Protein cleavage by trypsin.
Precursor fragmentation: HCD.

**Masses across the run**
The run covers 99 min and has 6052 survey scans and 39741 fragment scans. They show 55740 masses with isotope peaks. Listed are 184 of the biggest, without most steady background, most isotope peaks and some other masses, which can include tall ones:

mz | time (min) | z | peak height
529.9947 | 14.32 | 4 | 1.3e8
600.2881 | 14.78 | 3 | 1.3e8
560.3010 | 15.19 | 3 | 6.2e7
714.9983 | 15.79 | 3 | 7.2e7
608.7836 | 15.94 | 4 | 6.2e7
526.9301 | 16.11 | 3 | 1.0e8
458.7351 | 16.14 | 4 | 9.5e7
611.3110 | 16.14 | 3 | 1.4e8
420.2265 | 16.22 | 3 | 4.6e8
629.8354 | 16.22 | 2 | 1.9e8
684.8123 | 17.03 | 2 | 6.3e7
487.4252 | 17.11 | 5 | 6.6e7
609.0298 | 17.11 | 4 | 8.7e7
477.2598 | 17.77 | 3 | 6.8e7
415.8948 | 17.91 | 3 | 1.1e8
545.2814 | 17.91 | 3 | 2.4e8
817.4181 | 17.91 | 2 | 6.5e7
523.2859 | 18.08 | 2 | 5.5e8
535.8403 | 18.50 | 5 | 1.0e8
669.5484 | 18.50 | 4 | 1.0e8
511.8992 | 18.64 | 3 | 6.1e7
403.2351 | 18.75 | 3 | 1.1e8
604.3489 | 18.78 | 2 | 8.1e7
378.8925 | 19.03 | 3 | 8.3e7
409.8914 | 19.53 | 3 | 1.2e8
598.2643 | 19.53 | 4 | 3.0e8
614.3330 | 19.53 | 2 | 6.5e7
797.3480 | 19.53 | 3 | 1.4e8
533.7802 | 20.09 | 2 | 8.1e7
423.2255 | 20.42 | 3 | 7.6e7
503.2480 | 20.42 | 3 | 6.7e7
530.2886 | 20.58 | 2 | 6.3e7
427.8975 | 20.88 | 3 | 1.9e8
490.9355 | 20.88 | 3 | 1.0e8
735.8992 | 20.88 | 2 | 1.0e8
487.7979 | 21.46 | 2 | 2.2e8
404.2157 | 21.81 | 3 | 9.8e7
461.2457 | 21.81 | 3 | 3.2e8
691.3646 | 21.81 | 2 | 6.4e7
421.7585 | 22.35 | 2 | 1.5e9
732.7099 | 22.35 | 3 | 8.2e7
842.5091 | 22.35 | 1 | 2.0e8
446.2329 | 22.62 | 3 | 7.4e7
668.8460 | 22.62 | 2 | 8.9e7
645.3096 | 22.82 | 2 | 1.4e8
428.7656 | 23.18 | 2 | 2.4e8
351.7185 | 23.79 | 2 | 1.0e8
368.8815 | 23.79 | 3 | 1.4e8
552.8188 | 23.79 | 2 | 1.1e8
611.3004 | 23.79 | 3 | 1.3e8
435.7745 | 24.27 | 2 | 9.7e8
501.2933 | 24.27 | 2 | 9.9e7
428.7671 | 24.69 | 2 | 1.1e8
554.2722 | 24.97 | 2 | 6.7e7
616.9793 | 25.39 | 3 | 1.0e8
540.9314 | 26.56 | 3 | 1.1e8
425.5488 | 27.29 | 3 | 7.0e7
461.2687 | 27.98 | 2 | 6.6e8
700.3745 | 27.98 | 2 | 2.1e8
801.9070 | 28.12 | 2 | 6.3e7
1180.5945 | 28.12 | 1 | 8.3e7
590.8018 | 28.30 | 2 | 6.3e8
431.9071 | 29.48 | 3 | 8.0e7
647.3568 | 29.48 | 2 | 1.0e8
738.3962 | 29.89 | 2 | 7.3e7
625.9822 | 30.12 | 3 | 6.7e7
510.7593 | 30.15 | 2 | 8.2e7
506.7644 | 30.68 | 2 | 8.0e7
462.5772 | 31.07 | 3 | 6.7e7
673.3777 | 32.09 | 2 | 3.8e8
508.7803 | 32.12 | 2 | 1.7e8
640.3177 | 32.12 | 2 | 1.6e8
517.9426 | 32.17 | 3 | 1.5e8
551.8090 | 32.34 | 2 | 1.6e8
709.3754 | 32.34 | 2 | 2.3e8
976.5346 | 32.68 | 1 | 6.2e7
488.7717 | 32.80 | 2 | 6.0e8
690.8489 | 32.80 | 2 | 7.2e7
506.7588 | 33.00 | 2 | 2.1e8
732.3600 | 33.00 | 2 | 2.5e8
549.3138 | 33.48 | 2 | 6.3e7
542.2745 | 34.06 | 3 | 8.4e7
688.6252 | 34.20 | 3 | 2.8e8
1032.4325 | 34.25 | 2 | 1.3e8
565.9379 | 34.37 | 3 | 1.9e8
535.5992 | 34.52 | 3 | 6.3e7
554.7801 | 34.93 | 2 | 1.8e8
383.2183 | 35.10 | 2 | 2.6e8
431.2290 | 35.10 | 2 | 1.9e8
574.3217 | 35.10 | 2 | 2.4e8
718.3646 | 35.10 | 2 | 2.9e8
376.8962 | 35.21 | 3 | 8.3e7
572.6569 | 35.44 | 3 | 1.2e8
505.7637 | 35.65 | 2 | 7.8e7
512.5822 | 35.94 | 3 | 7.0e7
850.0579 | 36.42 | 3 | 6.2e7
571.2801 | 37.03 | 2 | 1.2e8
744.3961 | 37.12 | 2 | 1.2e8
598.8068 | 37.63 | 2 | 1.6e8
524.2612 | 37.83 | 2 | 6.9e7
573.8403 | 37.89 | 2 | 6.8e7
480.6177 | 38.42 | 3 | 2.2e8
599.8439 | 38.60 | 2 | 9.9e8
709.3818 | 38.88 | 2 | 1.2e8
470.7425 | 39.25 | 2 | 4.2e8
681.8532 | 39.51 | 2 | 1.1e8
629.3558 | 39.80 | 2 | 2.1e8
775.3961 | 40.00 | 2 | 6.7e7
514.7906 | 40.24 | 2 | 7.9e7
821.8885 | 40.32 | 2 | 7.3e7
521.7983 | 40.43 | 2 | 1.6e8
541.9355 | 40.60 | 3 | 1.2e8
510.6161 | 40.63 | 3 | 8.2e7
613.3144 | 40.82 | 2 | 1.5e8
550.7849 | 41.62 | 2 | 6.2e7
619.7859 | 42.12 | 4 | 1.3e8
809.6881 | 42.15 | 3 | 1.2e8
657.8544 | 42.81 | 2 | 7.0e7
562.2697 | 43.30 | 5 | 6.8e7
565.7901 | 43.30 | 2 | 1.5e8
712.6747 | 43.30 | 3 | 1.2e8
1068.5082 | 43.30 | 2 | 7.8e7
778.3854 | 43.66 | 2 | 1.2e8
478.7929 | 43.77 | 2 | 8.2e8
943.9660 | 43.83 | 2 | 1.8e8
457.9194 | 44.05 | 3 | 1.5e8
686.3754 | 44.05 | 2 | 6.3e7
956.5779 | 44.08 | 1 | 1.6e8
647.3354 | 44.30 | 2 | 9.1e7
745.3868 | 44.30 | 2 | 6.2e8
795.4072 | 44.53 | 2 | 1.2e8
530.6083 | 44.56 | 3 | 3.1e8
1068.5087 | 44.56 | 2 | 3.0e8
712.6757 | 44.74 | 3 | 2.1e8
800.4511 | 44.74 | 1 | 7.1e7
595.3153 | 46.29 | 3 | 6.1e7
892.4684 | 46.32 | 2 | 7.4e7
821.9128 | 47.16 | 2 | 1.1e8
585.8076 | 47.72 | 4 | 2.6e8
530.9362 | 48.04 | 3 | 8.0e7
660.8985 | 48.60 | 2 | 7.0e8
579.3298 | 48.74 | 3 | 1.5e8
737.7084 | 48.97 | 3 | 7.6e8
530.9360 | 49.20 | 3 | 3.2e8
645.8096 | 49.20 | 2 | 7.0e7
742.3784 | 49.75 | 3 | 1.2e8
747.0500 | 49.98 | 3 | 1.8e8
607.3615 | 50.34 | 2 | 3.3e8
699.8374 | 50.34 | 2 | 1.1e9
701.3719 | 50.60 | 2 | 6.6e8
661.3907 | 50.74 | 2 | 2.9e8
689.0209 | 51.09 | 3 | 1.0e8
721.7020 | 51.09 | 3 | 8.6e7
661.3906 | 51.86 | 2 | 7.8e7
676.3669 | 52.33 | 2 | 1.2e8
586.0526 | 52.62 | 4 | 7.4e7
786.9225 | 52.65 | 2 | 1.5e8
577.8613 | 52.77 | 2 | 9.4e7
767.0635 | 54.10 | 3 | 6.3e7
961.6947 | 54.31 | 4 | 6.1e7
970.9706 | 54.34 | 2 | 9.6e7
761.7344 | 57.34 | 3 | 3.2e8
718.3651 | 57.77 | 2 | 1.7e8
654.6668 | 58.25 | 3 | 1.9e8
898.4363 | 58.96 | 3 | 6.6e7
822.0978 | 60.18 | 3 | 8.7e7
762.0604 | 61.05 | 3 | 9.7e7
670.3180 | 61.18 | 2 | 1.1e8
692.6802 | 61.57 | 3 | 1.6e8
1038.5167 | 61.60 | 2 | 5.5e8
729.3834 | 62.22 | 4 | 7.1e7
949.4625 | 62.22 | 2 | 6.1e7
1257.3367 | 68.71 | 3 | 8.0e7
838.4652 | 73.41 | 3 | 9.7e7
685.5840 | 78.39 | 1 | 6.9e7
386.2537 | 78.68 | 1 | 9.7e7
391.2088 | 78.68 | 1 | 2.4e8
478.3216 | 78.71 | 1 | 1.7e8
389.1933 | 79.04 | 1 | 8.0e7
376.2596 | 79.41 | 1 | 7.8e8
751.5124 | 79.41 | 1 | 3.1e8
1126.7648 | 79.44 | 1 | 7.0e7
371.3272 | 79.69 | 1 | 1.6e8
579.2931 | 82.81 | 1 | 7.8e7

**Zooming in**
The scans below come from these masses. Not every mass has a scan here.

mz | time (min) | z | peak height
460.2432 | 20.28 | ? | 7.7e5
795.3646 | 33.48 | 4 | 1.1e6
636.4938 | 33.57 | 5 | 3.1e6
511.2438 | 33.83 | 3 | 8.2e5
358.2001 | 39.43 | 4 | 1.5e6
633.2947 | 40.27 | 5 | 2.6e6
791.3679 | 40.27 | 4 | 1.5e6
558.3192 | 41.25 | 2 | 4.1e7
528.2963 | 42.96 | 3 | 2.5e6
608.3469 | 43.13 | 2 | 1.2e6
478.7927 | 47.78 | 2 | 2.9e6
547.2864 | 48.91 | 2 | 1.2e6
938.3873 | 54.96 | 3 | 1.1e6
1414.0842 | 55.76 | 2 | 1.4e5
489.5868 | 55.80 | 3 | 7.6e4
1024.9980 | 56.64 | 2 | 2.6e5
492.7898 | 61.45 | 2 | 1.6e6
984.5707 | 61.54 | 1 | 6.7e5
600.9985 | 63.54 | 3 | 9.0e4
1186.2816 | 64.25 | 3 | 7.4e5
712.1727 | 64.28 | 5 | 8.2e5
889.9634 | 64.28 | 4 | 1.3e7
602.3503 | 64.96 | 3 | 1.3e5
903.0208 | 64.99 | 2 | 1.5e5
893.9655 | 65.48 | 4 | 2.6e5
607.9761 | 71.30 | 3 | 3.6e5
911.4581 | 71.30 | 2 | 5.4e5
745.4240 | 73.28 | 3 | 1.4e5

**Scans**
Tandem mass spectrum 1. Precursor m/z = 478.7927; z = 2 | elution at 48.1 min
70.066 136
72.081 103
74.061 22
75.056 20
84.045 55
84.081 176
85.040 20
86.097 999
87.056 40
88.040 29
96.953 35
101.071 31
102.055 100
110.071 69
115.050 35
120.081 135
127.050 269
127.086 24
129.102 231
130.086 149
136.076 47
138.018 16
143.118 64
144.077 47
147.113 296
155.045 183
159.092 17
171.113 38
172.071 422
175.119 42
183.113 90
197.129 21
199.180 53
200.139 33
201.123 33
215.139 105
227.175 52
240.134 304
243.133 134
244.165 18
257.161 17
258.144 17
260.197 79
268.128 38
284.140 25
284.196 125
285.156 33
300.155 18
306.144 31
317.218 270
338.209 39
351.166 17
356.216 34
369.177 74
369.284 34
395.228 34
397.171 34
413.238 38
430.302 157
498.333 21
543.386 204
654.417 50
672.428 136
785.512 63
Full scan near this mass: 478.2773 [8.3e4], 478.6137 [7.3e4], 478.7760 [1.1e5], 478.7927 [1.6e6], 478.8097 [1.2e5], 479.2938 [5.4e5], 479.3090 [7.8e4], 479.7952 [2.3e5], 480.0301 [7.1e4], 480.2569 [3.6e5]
Fragment assignments: 84.05 [imm. E-H2O], 84.08 [imm. K-NH3], 86.10 [imm. L/I], 87.06 [imm. N], 102.06 [imm. E], 129.10 [y1-H2O], 130.09 [y1-NH3], 143.12 [internal LG-CO], 144.08 [a2], 147.11 [y1], 155.05 [b2-NH3], 171.11 [internal LG], 172.07 [b2], 199.18 [internal LL-CO], 215.14 [internal LE-CO], 227.18 [internal LL], 243.13 [internal LE], 257.16 [a3], 260.20 [y2], 268.13 [b3-NH3], 284.20 [internal LLG], 285.16 [b3], 317.22 [y3], 338.21 [internal LEL-H2O], 356.22 [internal LEL], 397.17 [b4-NH3], 413.24 [internal ELLG], 430.30 [y4], 543.39 [y5], 654.42 [y6-H2O], 672.43 [y6], 785.51 [y7]
ID: GNLELLGLK
Estimated probability: 99%

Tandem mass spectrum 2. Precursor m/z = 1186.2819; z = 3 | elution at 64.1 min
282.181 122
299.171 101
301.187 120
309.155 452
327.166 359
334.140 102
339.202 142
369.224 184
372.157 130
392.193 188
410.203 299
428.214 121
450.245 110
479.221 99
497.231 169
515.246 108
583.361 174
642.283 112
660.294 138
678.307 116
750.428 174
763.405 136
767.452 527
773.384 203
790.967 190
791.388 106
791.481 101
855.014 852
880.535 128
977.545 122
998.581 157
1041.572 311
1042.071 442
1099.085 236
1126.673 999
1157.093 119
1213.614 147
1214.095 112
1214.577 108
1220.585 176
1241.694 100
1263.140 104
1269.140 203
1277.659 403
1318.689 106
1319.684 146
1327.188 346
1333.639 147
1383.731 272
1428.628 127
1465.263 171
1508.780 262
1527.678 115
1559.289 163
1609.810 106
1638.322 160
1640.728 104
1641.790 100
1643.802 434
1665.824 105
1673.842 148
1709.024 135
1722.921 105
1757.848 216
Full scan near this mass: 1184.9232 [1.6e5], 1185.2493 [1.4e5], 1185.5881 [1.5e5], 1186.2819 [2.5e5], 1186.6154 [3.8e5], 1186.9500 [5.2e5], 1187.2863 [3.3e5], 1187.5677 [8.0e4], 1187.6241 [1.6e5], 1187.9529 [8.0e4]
Fragment assignments: 282.18 [b3], 301.19 [y3], 327.17 [internal PAGT], 339.20 [b4], 428.21 [internal PAGTT], 515.25 [internal PAGTTS], 750.43 [y7-NH3], 767.45 [y7], 773.38 [b8-H2O], 791.39 [b8], 855.01 [y15(2+)], 880.54 [y8], 1041.57 [y18(2+)], 1042.07 [y18(2+)+i], 1099.09 [y19(2+)], 1126.67 [y10], 1241.69 [y11], 1269.14 [y22-NH3(2+)], 1277.66 [y22(2+)], 1318.69 [y23-NH3(2+)], 1327.19 [y23(2+)], 1383.73 [y24(2+)], 1465.26 [y25(2+)], 1508.78 [y26(2+)], 1559.29 [y27(2+)], 1609.81 [y28(2+)], 1638.32 [y29(2+)], 1673.84 [y30(2+)], 1709.02 [y15]
ID: IPAGTTSYLVNQDDEEDLRVVDFVIPVNRPGK
Estimated probability: 99%

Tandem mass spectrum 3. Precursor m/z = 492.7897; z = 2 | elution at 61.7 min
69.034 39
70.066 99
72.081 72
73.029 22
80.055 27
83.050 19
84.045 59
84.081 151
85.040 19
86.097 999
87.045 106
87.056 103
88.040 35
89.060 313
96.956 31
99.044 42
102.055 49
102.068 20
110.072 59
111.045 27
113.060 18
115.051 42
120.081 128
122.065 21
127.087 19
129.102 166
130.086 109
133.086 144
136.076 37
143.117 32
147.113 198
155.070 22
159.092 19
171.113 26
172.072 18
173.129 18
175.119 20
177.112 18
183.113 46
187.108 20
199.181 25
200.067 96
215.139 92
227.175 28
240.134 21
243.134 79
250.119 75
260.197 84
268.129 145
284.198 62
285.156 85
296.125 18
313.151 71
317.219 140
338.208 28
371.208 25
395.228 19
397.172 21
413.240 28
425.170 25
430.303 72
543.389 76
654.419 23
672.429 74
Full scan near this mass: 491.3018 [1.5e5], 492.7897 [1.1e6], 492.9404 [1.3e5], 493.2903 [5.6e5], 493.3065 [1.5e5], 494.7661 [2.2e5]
Against scan 1, the neutral mass is about 27.99 Da heavier. Recurring here: scan 1's y1, y2, y3, y4, y5 and y6. Shifted by that mass: that scan's b2 to 200.07, b3 to 313.15.
Fragment assignments: 84.05 [imm. E-H2O], 84.08 [imm. K-NH3], 86.10 [imm. L/I], 87.06 [imm. N], 102.06 [imm. E], 129.10 [y1-H2O], 130.09 [y1-NH3], 143.12 [internal LG-CO], 147.11 [y1], 171.11 [internal LG], 172.07 [a2], 199.18 [internal LL-CO], 200.07 [b2], 215.14 [internal LE-CO], 227.18 [internal LL], 243.13 [internal LE], 260.20 [y2], 284.20 [internal LLG], 285.16 [a3], 296.13 [b3-NH3], 313.15 [b3], 317.22 [y3], 413.24 [internal ELLG], 425.17 [b4-NH3], 430.30 [y4], 543.39 [y5], 654.42 [y6-H2O], 672.43 [y6]
ID: (fo)-GNLELLGLK
Estimated probability: 85%

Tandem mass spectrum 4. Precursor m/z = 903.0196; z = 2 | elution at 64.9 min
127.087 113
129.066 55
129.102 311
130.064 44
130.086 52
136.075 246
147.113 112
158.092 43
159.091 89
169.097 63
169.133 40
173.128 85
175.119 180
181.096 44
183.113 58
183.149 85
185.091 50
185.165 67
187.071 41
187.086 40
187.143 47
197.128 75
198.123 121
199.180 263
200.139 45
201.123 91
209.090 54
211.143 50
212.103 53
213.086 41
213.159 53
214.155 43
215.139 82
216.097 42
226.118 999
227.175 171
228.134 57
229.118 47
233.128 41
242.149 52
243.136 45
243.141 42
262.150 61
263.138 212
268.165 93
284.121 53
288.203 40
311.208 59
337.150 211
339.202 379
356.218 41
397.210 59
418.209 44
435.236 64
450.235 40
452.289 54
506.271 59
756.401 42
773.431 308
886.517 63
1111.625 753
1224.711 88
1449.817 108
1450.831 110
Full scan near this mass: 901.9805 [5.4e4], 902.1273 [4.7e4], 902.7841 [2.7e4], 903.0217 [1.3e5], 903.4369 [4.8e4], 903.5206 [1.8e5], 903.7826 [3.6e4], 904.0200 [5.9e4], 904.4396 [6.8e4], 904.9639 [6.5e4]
Fragment assignments: 136.08 [imm. Y], 158.09 [y1-NH3], 175.12 [y1], 199.18 [a2], 227.18 [b2], 242.15 [internal GIA], 268.17 [internal LPG], 339.20 [internal PQL], 356.22 [b3], 418.21 [y3-NH3], 435.24 [y3], 452.29 [internal LPQL], 506.27 [y4], 756.40 [y7-NH3], 773.43 [y7], 886.52 [y8], 1111.63 [y10], 1224.71 [y11], 1449.82 [y13], 1450.83 [b14-NH3]
ID: LLEPQLPQLPGIAPYR
Estimated probability: 99%

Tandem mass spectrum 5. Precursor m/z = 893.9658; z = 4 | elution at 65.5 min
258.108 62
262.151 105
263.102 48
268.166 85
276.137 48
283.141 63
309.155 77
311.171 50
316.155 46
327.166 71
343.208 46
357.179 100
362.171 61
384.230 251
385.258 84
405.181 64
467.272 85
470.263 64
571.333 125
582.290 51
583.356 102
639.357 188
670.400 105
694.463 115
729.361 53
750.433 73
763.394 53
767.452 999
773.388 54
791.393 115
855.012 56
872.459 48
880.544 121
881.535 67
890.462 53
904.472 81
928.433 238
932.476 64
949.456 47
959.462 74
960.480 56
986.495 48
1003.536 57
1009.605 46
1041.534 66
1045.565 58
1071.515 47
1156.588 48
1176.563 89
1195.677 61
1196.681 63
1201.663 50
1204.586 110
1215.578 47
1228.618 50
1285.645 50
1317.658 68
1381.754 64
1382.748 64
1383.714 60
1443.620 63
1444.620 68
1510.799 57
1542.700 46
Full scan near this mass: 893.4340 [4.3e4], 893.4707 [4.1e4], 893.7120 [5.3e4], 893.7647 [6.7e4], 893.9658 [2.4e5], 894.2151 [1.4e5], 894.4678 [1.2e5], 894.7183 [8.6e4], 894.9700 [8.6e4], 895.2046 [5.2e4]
Fragment assignments: no ion series assigned
ID: no peptide assigned

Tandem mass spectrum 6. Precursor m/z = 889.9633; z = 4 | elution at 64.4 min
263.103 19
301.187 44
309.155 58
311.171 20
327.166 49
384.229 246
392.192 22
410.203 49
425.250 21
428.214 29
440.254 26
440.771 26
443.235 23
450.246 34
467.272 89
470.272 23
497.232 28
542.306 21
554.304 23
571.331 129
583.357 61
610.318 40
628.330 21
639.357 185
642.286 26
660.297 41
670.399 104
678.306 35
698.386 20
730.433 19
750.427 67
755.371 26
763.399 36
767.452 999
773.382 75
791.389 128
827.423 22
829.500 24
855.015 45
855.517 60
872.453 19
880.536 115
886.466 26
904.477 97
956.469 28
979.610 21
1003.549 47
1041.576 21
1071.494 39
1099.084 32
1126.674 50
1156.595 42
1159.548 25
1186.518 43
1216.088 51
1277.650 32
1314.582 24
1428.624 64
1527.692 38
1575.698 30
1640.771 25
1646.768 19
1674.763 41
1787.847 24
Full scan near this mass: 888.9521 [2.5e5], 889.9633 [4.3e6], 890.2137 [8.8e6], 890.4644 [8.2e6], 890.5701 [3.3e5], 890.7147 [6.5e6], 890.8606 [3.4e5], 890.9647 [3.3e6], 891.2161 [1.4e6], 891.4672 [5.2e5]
Same neutral mass as scan 2, in a different charge state and at about the same time. Shared peaks include scan 2's y3, y7, y8, y10, y15(2+), y18(2+), y19(2+) and y22(2+).
Fragment assignments: 263.10 [internal DF], 301.19 [y3], 311.17 [internal PVN], 327.17 [internal PAGT], 384.23 [y7(2+)], 428.21 [internal PAGTT], 440.25 [b5], 440.77 [y8(2+)], 467.27 [internal PVNR], 470.27 [internal RVVD], 554.30 [y5-NH3], 571.33 [y5], 610.32 [b7-H2O], 628.33 [b7], 670.40 [y6], 750.43 [y7-NH3], 763.40 [a8], 767.45 [y7], 773.38 [b8-H2O], 791.39 [b8], 855.02 [y15(2+)], 855.52 [y15(2+)+i], 880.54 [y8], 886.47 [b9-H2O], 904.48 [b9], 979.61 [y9], 1003.55 [b10], 1041.58 [y18(2+)], 1099.08 [y19(2+)], 1126.67 [y10], 1156.60 [y20(2+)], 1216.09 [b22(2+)], 1277.65 [y22(2+)]
ID: IPAGTTSYLVNQDDEEDLRVVDFVIPVNRPGK
Estimated probability: 99%

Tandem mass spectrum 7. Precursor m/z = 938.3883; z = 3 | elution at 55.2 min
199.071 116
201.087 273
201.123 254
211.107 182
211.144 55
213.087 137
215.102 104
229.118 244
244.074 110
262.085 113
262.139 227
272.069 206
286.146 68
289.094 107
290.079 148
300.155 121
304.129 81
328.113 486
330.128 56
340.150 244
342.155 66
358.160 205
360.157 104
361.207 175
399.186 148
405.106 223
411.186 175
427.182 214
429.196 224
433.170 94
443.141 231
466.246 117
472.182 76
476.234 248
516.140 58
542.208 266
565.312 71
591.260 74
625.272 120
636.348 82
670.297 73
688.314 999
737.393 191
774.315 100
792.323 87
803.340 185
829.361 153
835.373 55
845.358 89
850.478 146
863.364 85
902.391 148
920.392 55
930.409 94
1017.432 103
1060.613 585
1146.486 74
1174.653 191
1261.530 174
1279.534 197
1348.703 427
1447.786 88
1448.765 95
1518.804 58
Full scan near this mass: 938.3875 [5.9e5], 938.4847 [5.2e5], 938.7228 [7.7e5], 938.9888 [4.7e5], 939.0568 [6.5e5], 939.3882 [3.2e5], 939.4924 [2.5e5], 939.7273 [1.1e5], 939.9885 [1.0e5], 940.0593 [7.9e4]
Fragment assignments: 262.14 [y2], 328.11 [internal DPD], 330.13 [internal DVD], 342.16 [internal GFH], 360.16 [internal PFD], 361.21 [y3], 405.11 [internal C(cam)ED], 427.18 [internal DVDP], 433.17 [b4-H2O], 443.14 [internal DPDD], 476.23 [y4], 542.21 [internal PDDVD], 591.26 [y5], 670.30 [y6-H2O], 688.31 [y6], 774.32 [b7-H2O], 792.32 [b7], 803.34 [y7], 835.37 [a8], 845.36 [b8-H2O], 863.36 [b8], 920.39 [b9], 1017.43 [b10], 1146.49 [y10], 1261.53 [b12-H2O], 1279.53 [b12]
ID: EGYTGFHAGPFDVEC(cam)EDVDPDDVDK
Estimated probability: 99%

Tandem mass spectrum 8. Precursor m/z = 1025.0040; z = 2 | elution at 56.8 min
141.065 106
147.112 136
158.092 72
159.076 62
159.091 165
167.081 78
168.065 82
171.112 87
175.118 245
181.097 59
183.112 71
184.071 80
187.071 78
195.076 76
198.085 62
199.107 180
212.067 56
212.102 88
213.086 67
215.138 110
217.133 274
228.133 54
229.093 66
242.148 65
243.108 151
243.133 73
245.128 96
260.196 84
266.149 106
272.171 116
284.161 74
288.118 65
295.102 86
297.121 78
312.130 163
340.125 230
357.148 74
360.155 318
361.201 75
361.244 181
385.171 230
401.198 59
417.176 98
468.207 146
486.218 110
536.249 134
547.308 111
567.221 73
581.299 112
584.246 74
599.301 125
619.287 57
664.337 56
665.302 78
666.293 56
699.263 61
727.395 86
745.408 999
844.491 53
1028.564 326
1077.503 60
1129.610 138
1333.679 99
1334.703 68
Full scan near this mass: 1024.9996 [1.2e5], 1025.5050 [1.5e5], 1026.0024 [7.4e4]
Fragment assignments: 147.11 [y1], 243.11 [b3], 260.20 [y2], 266.15 [internal PSV-H2O], 284.16 [internal PSV], 288.12 [internal TGE], 340.13 [b4-NH3], 357.15 [b4], 360.16 [internal PFD], 361.24 [y3], 385.17 [internal PTGE], 417.18 [internal PFDG], 486.22 [internal PTGET], 547.31 [y5], 584.25 [b6-NH3], 599.30 [internal PTGETL], 699.26 [b7-NH3], 727.40 [y7-H2O], 745.41 [y7], 1028.56 [y10], 1129.61 [y11]
ID: AGNNPFDGFTPSVPTGETLK
Estimated probability: 99%

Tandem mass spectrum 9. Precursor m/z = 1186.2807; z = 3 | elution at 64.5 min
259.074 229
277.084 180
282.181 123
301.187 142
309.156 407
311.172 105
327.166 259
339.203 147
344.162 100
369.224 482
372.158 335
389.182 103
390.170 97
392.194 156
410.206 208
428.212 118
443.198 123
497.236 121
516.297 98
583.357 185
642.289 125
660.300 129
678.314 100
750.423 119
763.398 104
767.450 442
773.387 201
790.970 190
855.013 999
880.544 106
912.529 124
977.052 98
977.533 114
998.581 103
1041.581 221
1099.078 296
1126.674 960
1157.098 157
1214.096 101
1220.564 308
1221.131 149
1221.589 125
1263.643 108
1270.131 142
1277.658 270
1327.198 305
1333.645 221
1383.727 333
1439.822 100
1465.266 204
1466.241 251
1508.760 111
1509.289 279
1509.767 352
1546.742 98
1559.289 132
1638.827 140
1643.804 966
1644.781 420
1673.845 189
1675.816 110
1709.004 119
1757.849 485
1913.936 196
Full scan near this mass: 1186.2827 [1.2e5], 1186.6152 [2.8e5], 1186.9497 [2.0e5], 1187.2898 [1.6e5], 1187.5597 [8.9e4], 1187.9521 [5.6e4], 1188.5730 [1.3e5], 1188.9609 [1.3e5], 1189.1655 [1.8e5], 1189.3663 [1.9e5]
The same precursor as scan 2 and at about the same time. Recurring here: that scan's y19(2+), y22(2+), y23(2+), y24(2+), y25(2+), y26(2+), y27(2+) and y30(2+).
Fragment assignments: 282.18 [b3], 301.19 [y3], 311.17 [internal PVN], 327.17 [internal PAGT], 339.20 [b4], 428.21 [internal PAGTT], 750.42 [y7-NH3], 767.45 [y7], 773.39 [b8-H2O], 855.01 [y15(2+)], 880.54 [y8], 912.53 [y16(2+)], 977.05 [y17(2+)], 1041.58 [y18(2+)], 1099.08 [y19(2+)], 1126.67 [y10], 1277.66 [y22(2+)], 1327.20 [y23(2+)], 1383.73 [y24(2+)], 1439.82 [y13], 1465.27 [y25(2+)], 1508.76 [y26(2+)], 1559.29 [y27(2+)], 1673.85 [y30(2+)], 1709.00 [y15]
ID: IPAGTTSYLVNQDDEEDLRVVDFVIPVNRPGK
Estimated probability: 99%

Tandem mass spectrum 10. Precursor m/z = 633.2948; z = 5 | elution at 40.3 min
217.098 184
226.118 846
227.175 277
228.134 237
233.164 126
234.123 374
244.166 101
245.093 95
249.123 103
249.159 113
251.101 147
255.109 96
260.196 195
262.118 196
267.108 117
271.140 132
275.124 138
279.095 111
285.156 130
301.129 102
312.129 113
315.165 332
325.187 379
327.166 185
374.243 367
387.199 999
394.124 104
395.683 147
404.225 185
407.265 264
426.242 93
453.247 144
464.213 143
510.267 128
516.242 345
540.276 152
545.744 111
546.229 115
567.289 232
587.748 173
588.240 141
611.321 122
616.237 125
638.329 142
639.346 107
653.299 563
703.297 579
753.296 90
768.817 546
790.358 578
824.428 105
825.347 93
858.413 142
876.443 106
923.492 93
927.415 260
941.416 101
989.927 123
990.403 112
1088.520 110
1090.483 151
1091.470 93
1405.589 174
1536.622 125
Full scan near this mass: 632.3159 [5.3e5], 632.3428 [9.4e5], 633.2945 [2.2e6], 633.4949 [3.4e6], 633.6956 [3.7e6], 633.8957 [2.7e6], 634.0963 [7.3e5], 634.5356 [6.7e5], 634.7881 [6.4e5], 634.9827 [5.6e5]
Fragment assignments: 226.12 [internal PQ], 228.13 [internal QV], 234.12 [internal NF-CO], 262.12 [internal NF], 267.11 [internal HE], 271.14 [internal GVN], 275.12 [internal HH], 285.16 [internal VQG], 301.13 [internal YH], 315.17 [b3], 325.19 [internal PQV], 327.17 [internal TPQ], 387.20 [y3], 395.68 [y6(2+)], 453.25 [internal PQVQ], 464.21 [y7(2+)], 510.27 [internal PQVQG], 516.24 [y4], 540.28 [b5], 545.74 [y8(2+)], 639.35 [b6], 653.30 [y5], 703.30 [y11(2+)], 768.82 [y12(2+)], 790.36 [y6], 824.43 [b8], 923.49 [b9], 927.42 [y7], 989.93 [y17(2+)], 1090.48 [y8], 1405.59 [y11], 1536.62 [y12]
ID: NVTPQVQGVNFGGTNIMGEEYHHHEPDR
Estimated probability: 99%
Probably mixed in: DQDGHGTHTAATVAGSPVHGANLLGYAYGTAR, charge 5, m/z 633.91; its peaks: 404.23 [y4], 567.29 [y5], 638.33 [y6], 858.41 [y8]

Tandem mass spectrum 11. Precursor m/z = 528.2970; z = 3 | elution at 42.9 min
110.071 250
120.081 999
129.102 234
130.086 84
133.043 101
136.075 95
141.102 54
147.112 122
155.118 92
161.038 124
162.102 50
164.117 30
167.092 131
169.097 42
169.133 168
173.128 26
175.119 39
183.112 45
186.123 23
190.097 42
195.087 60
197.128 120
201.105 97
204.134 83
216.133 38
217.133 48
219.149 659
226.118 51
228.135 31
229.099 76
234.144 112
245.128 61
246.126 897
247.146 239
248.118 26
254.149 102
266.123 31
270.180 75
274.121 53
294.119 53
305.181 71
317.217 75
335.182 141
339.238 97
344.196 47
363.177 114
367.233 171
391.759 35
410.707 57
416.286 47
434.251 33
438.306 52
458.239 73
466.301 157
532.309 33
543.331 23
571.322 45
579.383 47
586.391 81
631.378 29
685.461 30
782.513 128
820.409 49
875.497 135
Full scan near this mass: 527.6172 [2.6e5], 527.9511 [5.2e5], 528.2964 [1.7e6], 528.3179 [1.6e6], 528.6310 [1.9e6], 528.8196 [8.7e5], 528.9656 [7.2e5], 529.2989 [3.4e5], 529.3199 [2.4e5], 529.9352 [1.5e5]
Fragment assignments: 110.07 [imm. H], 120.08 [imm. F], 129.10 [y1-H2O], 130.09 [y1-NH3], 147.11 [y1], 216.13 [y2-H2O], 219.15 [a2], 226.12 [internal PAG], 234.14 [y2], 247.15 [b2], 266.12 [internal AGH], 305.18 [y3], 344.20 [internal PFV], 363.18 [internal PAGH], 367.23 [internal VVPA], 458.24 [internal PFVN], 532.31 [y5], 543.33 [a6], 571.32 [b6], 631.38 [y6], 875.50 [y8]
ID: FVVPAGHPFVNIASK
Estimated probability: 99%

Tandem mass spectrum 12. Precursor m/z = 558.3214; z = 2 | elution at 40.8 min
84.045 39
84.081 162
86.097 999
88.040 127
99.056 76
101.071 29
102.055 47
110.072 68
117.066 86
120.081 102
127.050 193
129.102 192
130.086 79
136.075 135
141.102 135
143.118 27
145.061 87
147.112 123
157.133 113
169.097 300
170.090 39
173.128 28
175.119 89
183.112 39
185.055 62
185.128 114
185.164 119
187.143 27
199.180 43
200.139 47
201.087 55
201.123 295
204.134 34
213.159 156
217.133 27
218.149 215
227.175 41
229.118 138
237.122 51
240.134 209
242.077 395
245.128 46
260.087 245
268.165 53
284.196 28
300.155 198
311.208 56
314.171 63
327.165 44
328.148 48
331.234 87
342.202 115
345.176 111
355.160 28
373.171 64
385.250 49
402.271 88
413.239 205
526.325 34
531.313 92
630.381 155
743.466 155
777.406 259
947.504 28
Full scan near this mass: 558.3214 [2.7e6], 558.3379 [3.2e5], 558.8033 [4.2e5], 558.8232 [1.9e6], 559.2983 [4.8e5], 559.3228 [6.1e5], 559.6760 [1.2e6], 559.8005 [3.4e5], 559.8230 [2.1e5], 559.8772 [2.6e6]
Fragment assignments: 84.05 [imm. E-H2O], 84.08 [imm. K-NH3], 86.10 [imm. L/I], 88.04 [imm. D], 102.06 [imm. E], 117.07 [a2], 127.05 [b2-H2O], 129.10 [y1-H2O], 130.09 [y1-NH3], 145.06 [b2], 147.11 [y1], 157.13 [internal AI-CO], 185.13 [internal AI], 185.16 [internal LV-CO], 199.18 [internal IL-CO], 200.14 [y2-H2O], 201.09 [internal EA], 201.12 [y2-NH3], 213.16 [internal LV], 218.15 [y2], 227.18 [internal IL], 229.12 [internal DI], 242.08 [b3-H2O], 260.09 [b3], 300.16 [internal VEA], 314.17 [internal EAI], 331.23 [y3], 342.20 [internal DIL], 345.18 [a4], 355.16 [b4-H2O], 373.17 [b4], 402.27 [y4], 413.24 [internal LVEA], 531.31 [y5], 630.38 [y6], 743.47 [y7]
ID: GSDILVEAIAK
Estimated probability: 99%

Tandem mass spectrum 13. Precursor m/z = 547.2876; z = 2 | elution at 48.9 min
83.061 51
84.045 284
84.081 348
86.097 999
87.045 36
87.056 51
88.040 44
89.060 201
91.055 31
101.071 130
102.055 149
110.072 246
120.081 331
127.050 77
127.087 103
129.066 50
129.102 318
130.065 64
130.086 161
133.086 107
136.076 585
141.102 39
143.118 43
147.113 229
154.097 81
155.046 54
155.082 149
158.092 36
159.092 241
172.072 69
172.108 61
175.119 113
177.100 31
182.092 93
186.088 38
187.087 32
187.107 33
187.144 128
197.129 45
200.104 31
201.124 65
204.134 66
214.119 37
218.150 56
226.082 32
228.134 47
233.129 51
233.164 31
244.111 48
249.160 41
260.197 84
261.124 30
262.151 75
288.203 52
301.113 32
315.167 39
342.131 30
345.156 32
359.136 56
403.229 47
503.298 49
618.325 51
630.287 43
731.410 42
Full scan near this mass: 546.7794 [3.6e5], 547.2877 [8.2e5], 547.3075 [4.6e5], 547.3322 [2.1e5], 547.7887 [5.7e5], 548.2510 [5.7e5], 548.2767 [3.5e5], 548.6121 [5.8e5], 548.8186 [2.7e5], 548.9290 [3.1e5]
Fragment assignments: 84.05 [imm. Q-NH3], 84.08 [imm. K-NH3], 86.10 [imm. L/I], 88.04 [imm. D], 101.07 [a1], 129.10 [y1-H2O], 130.09 [y1-NH3], 136.08 [imm. Y], 147.11 [y1], 159.09 [imm. W], 172.11 [a2], 182.09 [b2-H2O], 200.10 [b2], 260.20 [y2], 345.16 [b3-H2O], 359.14 [internal DGW], 503.30 [y4], 618.33 [y5], 630.29 [b6-H2O], 731.41 [y6]
ID: QAYLDGWLK
Estimated probability: 99%

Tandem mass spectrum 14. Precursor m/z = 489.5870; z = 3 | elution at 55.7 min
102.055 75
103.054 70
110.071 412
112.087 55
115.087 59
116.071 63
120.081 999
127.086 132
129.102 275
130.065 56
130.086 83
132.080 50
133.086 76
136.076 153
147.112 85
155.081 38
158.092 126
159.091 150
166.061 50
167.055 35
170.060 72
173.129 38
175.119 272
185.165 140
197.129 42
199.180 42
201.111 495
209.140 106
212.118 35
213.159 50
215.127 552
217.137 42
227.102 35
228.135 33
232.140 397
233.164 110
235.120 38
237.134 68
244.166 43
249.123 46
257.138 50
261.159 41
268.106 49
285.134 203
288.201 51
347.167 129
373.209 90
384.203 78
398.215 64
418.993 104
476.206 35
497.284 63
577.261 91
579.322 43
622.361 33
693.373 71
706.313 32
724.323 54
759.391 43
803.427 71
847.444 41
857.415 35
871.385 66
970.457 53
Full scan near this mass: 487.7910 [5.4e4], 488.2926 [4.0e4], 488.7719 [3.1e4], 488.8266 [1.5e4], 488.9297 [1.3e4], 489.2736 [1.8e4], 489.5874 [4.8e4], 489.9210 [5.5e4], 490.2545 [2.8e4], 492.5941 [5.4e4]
Fragment assignments: 102.06 [imm. E], 110.07 [imm. H], 112.09 [imm. R-NH3], 120.08 [imm. F], 158.09 [y1-NH3], 175.12 [y1], 185.17 [a2], 209.14 [internal HV-CO], 213.16 [b2], 232.14 [y2], 233.16 [internal LF-CO], 237.13 [internal HV], 249.12 [internal FT], 257.14 [internal FH-CO], 261.16 [internal LF], 285.13 [internal FH], 347.17 [y3], 384.20 [internal FHV], 398.22 [internal LFH], 476.21 [y4], 497.28 [b4], 577.26 [y5], 706.31 [y6-H2O], 724.32 [y6], 871.39 [y7], 970.46 [y8]
ID: VLFHVFFTEDGR
Estimated probability: 99%

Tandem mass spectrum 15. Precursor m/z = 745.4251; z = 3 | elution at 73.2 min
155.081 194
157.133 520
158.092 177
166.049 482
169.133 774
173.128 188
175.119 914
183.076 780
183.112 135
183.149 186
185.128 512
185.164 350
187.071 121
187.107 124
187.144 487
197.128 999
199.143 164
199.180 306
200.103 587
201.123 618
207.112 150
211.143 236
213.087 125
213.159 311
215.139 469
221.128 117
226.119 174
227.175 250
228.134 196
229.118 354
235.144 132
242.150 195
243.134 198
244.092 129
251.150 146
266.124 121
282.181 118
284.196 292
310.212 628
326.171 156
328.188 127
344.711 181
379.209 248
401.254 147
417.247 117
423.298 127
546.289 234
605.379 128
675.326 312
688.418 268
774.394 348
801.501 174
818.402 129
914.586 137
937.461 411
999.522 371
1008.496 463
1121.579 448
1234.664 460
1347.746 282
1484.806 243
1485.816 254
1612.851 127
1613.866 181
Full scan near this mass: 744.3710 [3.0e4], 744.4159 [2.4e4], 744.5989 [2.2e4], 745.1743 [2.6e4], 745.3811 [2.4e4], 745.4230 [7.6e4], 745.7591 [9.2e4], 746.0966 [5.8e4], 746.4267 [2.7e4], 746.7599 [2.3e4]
Fragment assignments: 158.09 [y1-NH3], 175.12 [y1], 183.08 [b2-NH3], 200.10 [b2], 310.21 [internal PVL], 379.21 [internal LQH], 417.25 [y3], 423.30 [internal PVLL], 546.29 [y4], 675.33 [y5], 774.39 [y6], 937.46 [y7], 1008.50 [y8], 1121.58 [y9], 1234.66 [y10], 1347.75 [y11], 1484.81 [y12], 1485.82 [y12+i], 1612.85 [y13], 1613.87 [y13+i]
ID: AQPVLLQHLLLAYVEEIER
Estimated probability: 99%

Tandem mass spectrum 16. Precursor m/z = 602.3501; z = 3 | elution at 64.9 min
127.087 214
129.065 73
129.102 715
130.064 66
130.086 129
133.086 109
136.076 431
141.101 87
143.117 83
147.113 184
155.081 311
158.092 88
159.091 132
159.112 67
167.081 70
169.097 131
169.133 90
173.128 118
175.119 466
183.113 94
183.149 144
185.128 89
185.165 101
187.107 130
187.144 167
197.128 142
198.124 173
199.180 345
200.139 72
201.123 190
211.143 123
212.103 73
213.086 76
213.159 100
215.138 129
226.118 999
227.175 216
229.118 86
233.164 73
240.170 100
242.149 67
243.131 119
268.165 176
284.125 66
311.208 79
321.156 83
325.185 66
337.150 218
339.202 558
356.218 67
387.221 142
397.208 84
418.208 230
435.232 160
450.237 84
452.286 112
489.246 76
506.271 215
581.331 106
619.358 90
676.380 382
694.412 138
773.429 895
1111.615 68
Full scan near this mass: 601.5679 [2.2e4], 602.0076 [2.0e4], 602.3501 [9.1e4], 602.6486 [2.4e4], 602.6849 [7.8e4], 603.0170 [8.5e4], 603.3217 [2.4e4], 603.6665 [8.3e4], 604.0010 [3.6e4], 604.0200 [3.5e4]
The same neutral mass as scan 4, in a different charge state and at about the same time. Recurring here: that scan's b2, b3, y1, y3, y4, y7 and y10.
Fragment assignments: 136.08 [imm. Y], 158.09 [y1-NH3], 175.12 [y1], 199.18 [a2], 227.18 [b2], 242.15 [internal GIA], 268.17 [internal LPG], 321.16 [y2-NH3], 339.20 [internal PQL], 356.22 [b3], 387.22 [y7(2+)], 418.21 [y3-NH3], 435.23 [y3], 452.29 [internal LPQL], 489.25 [y4-NH3], 506.27 [y4], 581.33 [b5], 619.36 [y5], 676.38 [y6], 694.41 [b6], 773.43 [y7], 1111.62 [y10]
ID: LLEPQLPQLPGIAPYR
Estimated probability: 99%

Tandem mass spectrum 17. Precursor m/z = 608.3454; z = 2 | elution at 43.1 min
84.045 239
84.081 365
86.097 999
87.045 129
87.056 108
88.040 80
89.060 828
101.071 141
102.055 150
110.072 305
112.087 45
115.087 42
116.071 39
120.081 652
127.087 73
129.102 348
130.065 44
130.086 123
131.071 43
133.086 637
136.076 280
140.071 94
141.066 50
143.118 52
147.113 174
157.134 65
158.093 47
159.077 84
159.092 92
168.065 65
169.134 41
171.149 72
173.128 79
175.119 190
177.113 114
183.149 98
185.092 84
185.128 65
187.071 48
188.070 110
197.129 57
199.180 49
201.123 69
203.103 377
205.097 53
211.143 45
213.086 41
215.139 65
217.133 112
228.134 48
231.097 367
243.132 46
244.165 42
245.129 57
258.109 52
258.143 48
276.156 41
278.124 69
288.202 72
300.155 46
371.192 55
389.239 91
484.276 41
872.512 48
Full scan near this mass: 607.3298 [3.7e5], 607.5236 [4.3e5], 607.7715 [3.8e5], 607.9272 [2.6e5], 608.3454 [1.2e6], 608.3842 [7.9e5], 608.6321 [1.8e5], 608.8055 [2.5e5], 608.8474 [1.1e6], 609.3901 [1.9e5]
Fragment assignments: 84.05 [imm. E-H2O], 84.08 [imm. K-NH3], 86.10 [imm. L/I], 102.06 [imm. E], 129.10 [y1-H2O], 130.09 [y1-NH3], 147.11 [y1], 203.10 [a2], 213.09 [b2-H2O], 231.10 [b2], 258.11 [internal AEG], 258.14 [y2-H2O], 276.16 [y2], 300.16 [internal EGL], 371.19 [internal LAEG], 389.24 [y3], 872.51 [y8]
ID: TELAEGLILEK
Estimated probability: 99%

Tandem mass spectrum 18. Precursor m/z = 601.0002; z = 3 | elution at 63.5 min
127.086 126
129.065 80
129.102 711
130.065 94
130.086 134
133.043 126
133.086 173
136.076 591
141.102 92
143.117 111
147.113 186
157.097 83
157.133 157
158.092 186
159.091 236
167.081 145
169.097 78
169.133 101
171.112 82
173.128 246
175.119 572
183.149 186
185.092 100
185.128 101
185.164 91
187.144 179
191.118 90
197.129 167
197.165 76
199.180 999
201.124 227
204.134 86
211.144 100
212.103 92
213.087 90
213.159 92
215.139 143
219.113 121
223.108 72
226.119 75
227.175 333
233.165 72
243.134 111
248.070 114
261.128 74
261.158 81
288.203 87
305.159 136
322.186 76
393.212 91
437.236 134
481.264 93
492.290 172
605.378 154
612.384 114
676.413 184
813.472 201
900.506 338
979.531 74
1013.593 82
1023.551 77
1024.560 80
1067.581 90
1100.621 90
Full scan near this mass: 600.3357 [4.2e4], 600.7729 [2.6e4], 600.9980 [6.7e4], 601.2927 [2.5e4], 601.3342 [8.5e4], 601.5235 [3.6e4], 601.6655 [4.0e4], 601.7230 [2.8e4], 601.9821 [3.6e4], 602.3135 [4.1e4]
Fragment assignments: 133.04 [imm. C(cam)], 158.09 [y1-NH3], 175.12 [y1], 199.18 [a2], 227.18 [b2], 305.16 [y2-NH3], 322.19 [y2], 492.29 [y4], 605.38 [y5], 676.41 [y6], 813.47 [y7], 900.51 [y8], 1013.59 [y9], 1100.62 [y10]
ID: LIISC(cam)NSLSHALGIFR
Estimated probability: 99%

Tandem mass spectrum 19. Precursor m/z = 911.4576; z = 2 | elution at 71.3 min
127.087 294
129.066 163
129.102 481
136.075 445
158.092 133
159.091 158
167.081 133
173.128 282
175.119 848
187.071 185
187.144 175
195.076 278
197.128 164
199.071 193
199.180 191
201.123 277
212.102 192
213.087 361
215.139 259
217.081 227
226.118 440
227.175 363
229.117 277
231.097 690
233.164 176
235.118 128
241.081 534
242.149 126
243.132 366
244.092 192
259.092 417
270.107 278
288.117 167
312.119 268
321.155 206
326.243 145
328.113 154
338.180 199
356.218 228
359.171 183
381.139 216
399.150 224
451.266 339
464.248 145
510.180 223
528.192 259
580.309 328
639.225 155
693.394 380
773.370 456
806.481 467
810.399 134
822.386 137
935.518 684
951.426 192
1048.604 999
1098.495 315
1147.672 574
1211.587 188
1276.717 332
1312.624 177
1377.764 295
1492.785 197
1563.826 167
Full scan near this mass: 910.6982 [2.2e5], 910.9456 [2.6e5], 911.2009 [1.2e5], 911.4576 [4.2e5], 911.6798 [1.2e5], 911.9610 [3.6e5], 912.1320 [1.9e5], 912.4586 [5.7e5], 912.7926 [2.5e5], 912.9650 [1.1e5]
Fragment assignments: 136.08 [imm. Y], 158.09 [y1-NH3], 175.12 [y1], 187.07 [internal AD], 199.07 [internal DT-H2O], 199.18 [internal IL-CO], 201.12 [internal EV-CO], 215.14 [internal LE-CO], 217.08 [internal DT], 227.18 [internal IL], 229.12 [internal EV], 231.10 [a2], 241.08 [b2-H2O], 243.13 [internal LE], 259.09 [b2], 270.11 [internal ADT-H2O], 288.12 [internal ADT], 312.12 [b3-H2O], 321.16 [y2-NH3], 338.18 [y2], 356.22 [internal LEI], 451.27 [y3], 528.19 [b5-H2O], 580.31 [y4], 693.39 [y5], 806.48 [y6], 935.52 [y7], 1048.60 [y8], 1147.67 [y9], 1276.72 [y10], 1377.76 [y11], 1492.79 [y12], 1563.83 [y13]
ID: EEADTEVLEILELYR
Estimated probability: 99%

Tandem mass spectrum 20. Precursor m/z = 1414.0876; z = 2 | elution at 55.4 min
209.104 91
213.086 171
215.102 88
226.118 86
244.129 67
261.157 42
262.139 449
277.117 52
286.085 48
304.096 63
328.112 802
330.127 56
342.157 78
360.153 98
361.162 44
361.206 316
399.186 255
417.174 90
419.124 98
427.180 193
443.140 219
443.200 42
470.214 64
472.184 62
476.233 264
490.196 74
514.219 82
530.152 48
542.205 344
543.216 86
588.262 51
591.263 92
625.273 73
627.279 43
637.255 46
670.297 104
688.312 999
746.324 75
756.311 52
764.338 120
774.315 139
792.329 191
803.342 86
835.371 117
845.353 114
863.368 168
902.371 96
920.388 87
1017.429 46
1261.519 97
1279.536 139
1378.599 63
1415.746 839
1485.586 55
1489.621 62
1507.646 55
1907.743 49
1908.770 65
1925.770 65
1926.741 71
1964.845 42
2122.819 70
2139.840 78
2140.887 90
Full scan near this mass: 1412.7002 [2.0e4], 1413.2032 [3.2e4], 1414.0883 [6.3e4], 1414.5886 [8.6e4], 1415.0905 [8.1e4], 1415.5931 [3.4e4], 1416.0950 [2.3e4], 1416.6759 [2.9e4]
Compared with scan 7, this peptide measures about 14.02 Da heavier. Shared peaks include that scan's b10, b12, y2, y3, y4, y5, y6 and y7.
Fragment assignments: 209.10 [internal HA], 213.09 [internal DP], 215.10 [internal DV], 226.12 [internal AGP], 244.13 [y2-H2O], 262.14 [y2], 286.09 [internal EC(pam)-H2O], 304.10 [internal EC(pam)], 328.11 [internal DPD], 330.13 [internal DVD], 342.16 [internal GFH], 360.15 [internal PFD], 361.21 [y3], 417.17 [internal GPFD], 419.12 [internal C(pam)ED], 427.18 [internal DVDP], 443.14 [internal DPDD], 443.20 [internal TGFH], 476.23 [y4], 490.20 [b5-H2O], 542.21 [internal PDDVD], 588.26 [internal PFDVE], 591.26 [y5], 637.26 [b6-H2O], 670.30 [y6-H2O], 688.31 [y6], 764.34 [a7], 774.32 [b7-H2O], 792.33 [b7], 803.34 [y7], 835.37 [a8], 845.35 [b8-H2O], 863.37 [b8], 902.37 [b9-H2O], 920.39 [b9], 1017.43 [b10], 1261.52 [b12-H2O], 1279.54 [b12], 1378.60 [b13], 1489.62 [b14-H2O], 1507.65 [b14], 1907.74 [b17-H2O], 1925.77 [b17], 2139.84 [b19]
ID: EGYTGFHAGPFDVEC(pam)EDVDPDDVDK
Estimated probability: 75%

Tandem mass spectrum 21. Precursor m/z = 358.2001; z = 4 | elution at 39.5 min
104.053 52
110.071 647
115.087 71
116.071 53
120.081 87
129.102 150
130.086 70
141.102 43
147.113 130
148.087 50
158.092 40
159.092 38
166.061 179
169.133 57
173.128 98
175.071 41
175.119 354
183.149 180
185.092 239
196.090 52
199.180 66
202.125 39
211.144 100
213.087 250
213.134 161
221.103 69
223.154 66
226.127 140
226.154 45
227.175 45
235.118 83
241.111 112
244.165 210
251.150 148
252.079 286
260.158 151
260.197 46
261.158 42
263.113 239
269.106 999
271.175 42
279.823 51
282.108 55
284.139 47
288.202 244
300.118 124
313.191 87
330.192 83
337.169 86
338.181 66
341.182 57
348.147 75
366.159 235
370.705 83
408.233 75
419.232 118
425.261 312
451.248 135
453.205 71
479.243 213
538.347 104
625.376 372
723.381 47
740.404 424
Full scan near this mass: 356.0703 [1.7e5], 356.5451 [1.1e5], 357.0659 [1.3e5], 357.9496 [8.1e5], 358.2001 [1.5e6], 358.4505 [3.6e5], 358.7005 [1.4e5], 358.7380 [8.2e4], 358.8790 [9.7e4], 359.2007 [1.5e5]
Fragment assignments: no ion series assigned
ID: no reliable match
A peptide near this m/z would explain some peaks: MHPLLPDSLHLR, charge 4, m/z 357.95; its peaks: 175.12 [y1], 269.11 [b2], 288.20 [y2], 366.16 [b3], 425.26 [y3], 479.24 [b4], 538.35 [y4], 625.38 [y5], 740.40 [y6]

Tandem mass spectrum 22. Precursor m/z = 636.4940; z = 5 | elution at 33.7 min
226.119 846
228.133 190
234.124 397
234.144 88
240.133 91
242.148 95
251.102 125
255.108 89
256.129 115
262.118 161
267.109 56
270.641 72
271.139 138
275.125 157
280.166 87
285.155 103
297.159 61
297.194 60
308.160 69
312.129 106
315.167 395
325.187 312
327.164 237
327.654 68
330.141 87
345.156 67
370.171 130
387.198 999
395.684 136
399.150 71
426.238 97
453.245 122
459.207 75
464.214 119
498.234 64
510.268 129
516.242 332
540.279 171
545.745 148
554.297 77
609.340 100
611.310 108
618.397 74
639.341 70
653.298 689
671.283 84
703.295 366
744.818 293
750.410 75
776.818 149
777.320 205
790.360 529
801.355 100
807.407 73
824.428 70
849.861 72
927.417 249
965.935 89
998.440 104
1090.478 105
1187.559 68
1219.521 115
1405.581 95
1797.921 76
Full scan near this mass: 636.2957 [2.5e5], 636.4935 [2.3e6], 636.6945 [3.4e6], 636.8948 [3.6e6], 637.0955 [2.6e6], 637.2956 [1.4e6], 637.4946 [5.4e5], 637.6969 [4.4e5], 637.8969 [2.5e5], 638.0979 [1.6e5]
Compared with scan 10, this peptide measures about 16.00 Da heavier. Recurring here: scan 10's y6, y6(2+), y7, y7(2+), y8, y8(2+), y11 and y11(2+). Shifted by that mass, divided by the ion's charge: that scan's y12(2+) to 776.82.
Fragment assignments: 226.12 [internal PQ], 228.13 [internal QV], 234.12 [internal NF-CO], 262.12 [internal NF], 267.11 [internal HE], 271.14 [internal GVN], 275.13 [internal HH], 285.16 [internal VQG], 297.16 [b3-H2O], 315.17 [b3], 325.19 [internal PQV], 327.16 [internal TPQ], 330.14 [internal GGTN], 370.17 [y3-NH3], 387.20 [y3], 395.68 [y6(2+)], 426.24 [internal VTPQ], 453.25 [internal PQVQ], 464.21 [y7(2+)], 498.23 [y4-H2O], 510.27 [internal PQVQG], 516.24 [y4], 540.28 [b5], 545.75 [y8(2+)], 609.34 [internal PQVQGV], 639.34 [b6], 653.30 [y5], 703.30 [y11(2+)], 744.82 [y12-CH4SO(2+)], 776.82 [y12(2+)], 777.32 [y12(2+)+i], 790.36 [y6], 807.41 [b8-NH3], 824.43 [b8], 927.42 [y7], 1090.48 [y8], 1219.52 [y9], 1405.58 [y11]
ID: NVTPQVQGVNFGGTNIM(ox)GEEYHHHEPDR
Estimated probability: 90%

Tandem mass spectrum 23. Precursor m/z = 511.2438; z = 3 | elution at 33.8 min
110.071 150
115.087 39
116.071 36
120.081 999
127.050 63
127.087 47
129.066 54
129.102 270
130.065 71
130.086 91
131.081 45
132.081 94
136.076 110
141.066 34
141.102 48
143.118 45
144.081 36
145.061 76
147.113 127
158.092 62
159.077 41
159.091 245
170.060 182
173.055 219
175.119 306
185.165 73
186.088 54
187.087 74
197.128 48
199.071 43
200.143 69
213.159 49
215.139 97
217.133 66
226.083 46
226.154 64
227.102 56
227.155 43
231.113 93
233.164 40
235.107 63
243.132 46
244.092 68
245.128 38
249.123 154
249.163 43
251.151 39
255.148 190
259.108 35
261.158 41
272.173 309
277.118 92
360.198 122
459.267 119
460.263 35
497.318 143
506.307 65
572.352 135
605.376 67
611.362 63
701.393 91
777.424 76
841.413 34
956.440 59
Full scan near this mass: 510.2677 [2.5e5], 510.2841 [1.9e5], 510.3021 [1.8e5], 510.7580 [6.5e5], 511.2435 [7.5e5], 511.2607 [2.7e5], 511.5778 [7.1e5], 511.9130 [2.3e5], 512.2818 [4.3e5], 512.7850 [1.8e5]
Fragment assignments: 120.08 [imm. F], 158.09 [y1-NH3], 159.09 [imm. W], 175.12 [y1], 249.16 [y4(2+)], 255.15 [y2-NH3], 272.17 [y2], 497.32 [y4], 611.36 [y5], 841.41 [y7], 956.44 [y8]
ID: WIEFDDDNPKPR
Estimated probability: 99%

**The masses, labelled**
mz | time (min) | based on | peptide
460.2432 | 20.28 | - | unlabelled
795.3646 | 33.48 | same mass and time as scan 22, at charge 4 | NVTPQVQGVNFGGTNIM(ox)GEEYHHHEPDR
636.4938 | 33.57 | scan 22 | NVTPQVQGVNFGGTNIM(ox)GEEYHHHEPDR
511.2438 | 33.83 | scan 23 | WIEFDDDNPKPR
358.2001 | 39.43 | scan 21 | unlabelled
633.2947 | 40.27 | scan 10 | NVTPQVQGVNFGGTNIMGEEYHHHEPDR
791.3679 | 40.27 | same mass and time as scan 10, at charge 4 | NVTPQVQGVNFGGTNIMGEEYHHHEPDR
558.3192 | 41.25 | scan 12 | GSDILVEAIAK
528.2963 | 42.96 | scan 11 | FVVPAGHPFVNIASK
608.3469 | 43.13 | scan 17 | TELAEGLILEK
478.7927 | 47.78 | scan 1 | GNLELLGLK
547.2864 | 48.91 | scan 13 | QAYLDGWLK
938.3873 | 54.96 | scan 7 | EGYTGFHAGPFDVEC(cam)EDVDPDDVDK
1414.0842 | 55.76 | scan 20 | EGYTGFHAGPFDVEC(pam)EDVDPDDVDK (uncertain)
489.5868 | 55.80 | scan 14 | VLFHVFFTEDGR
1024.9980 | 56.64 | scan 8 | AGNNPFDGFTPSVPTGETLK
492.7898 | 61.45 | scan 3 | (fo)-GNLELLGLK
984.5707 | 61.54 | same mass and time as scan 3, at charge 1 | (fo)-GNLELLGLK
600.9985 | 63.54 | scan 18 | LIISC(cam)NSLSHALGIFR
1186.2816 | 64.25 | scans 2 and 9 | IPAGTTSYLVNQDDEEDLRVVDFVIPVNRPGK
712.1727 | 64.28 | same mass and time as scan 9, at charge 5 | IPAGTTSYLVNQDDEEDLRVVDFVIPVNRPGK
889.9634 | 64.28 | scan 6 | IPAGTTSYLVNQDDEEDLRVVDFVIPVNRPGK
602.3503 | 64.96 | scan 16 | LLEPQLPQLPGIAPYR
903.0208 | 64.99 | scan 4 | LLEPQLPQLPGIAPYR
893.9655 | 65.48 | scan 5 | unlabelled
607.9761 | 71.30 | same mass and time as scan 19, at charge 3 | EEADTEVLEILELYR
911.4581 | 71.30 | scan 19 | EEADTEVLEILELYR
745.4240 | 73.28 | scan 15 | AQPVLLQHLLLAYVEEIER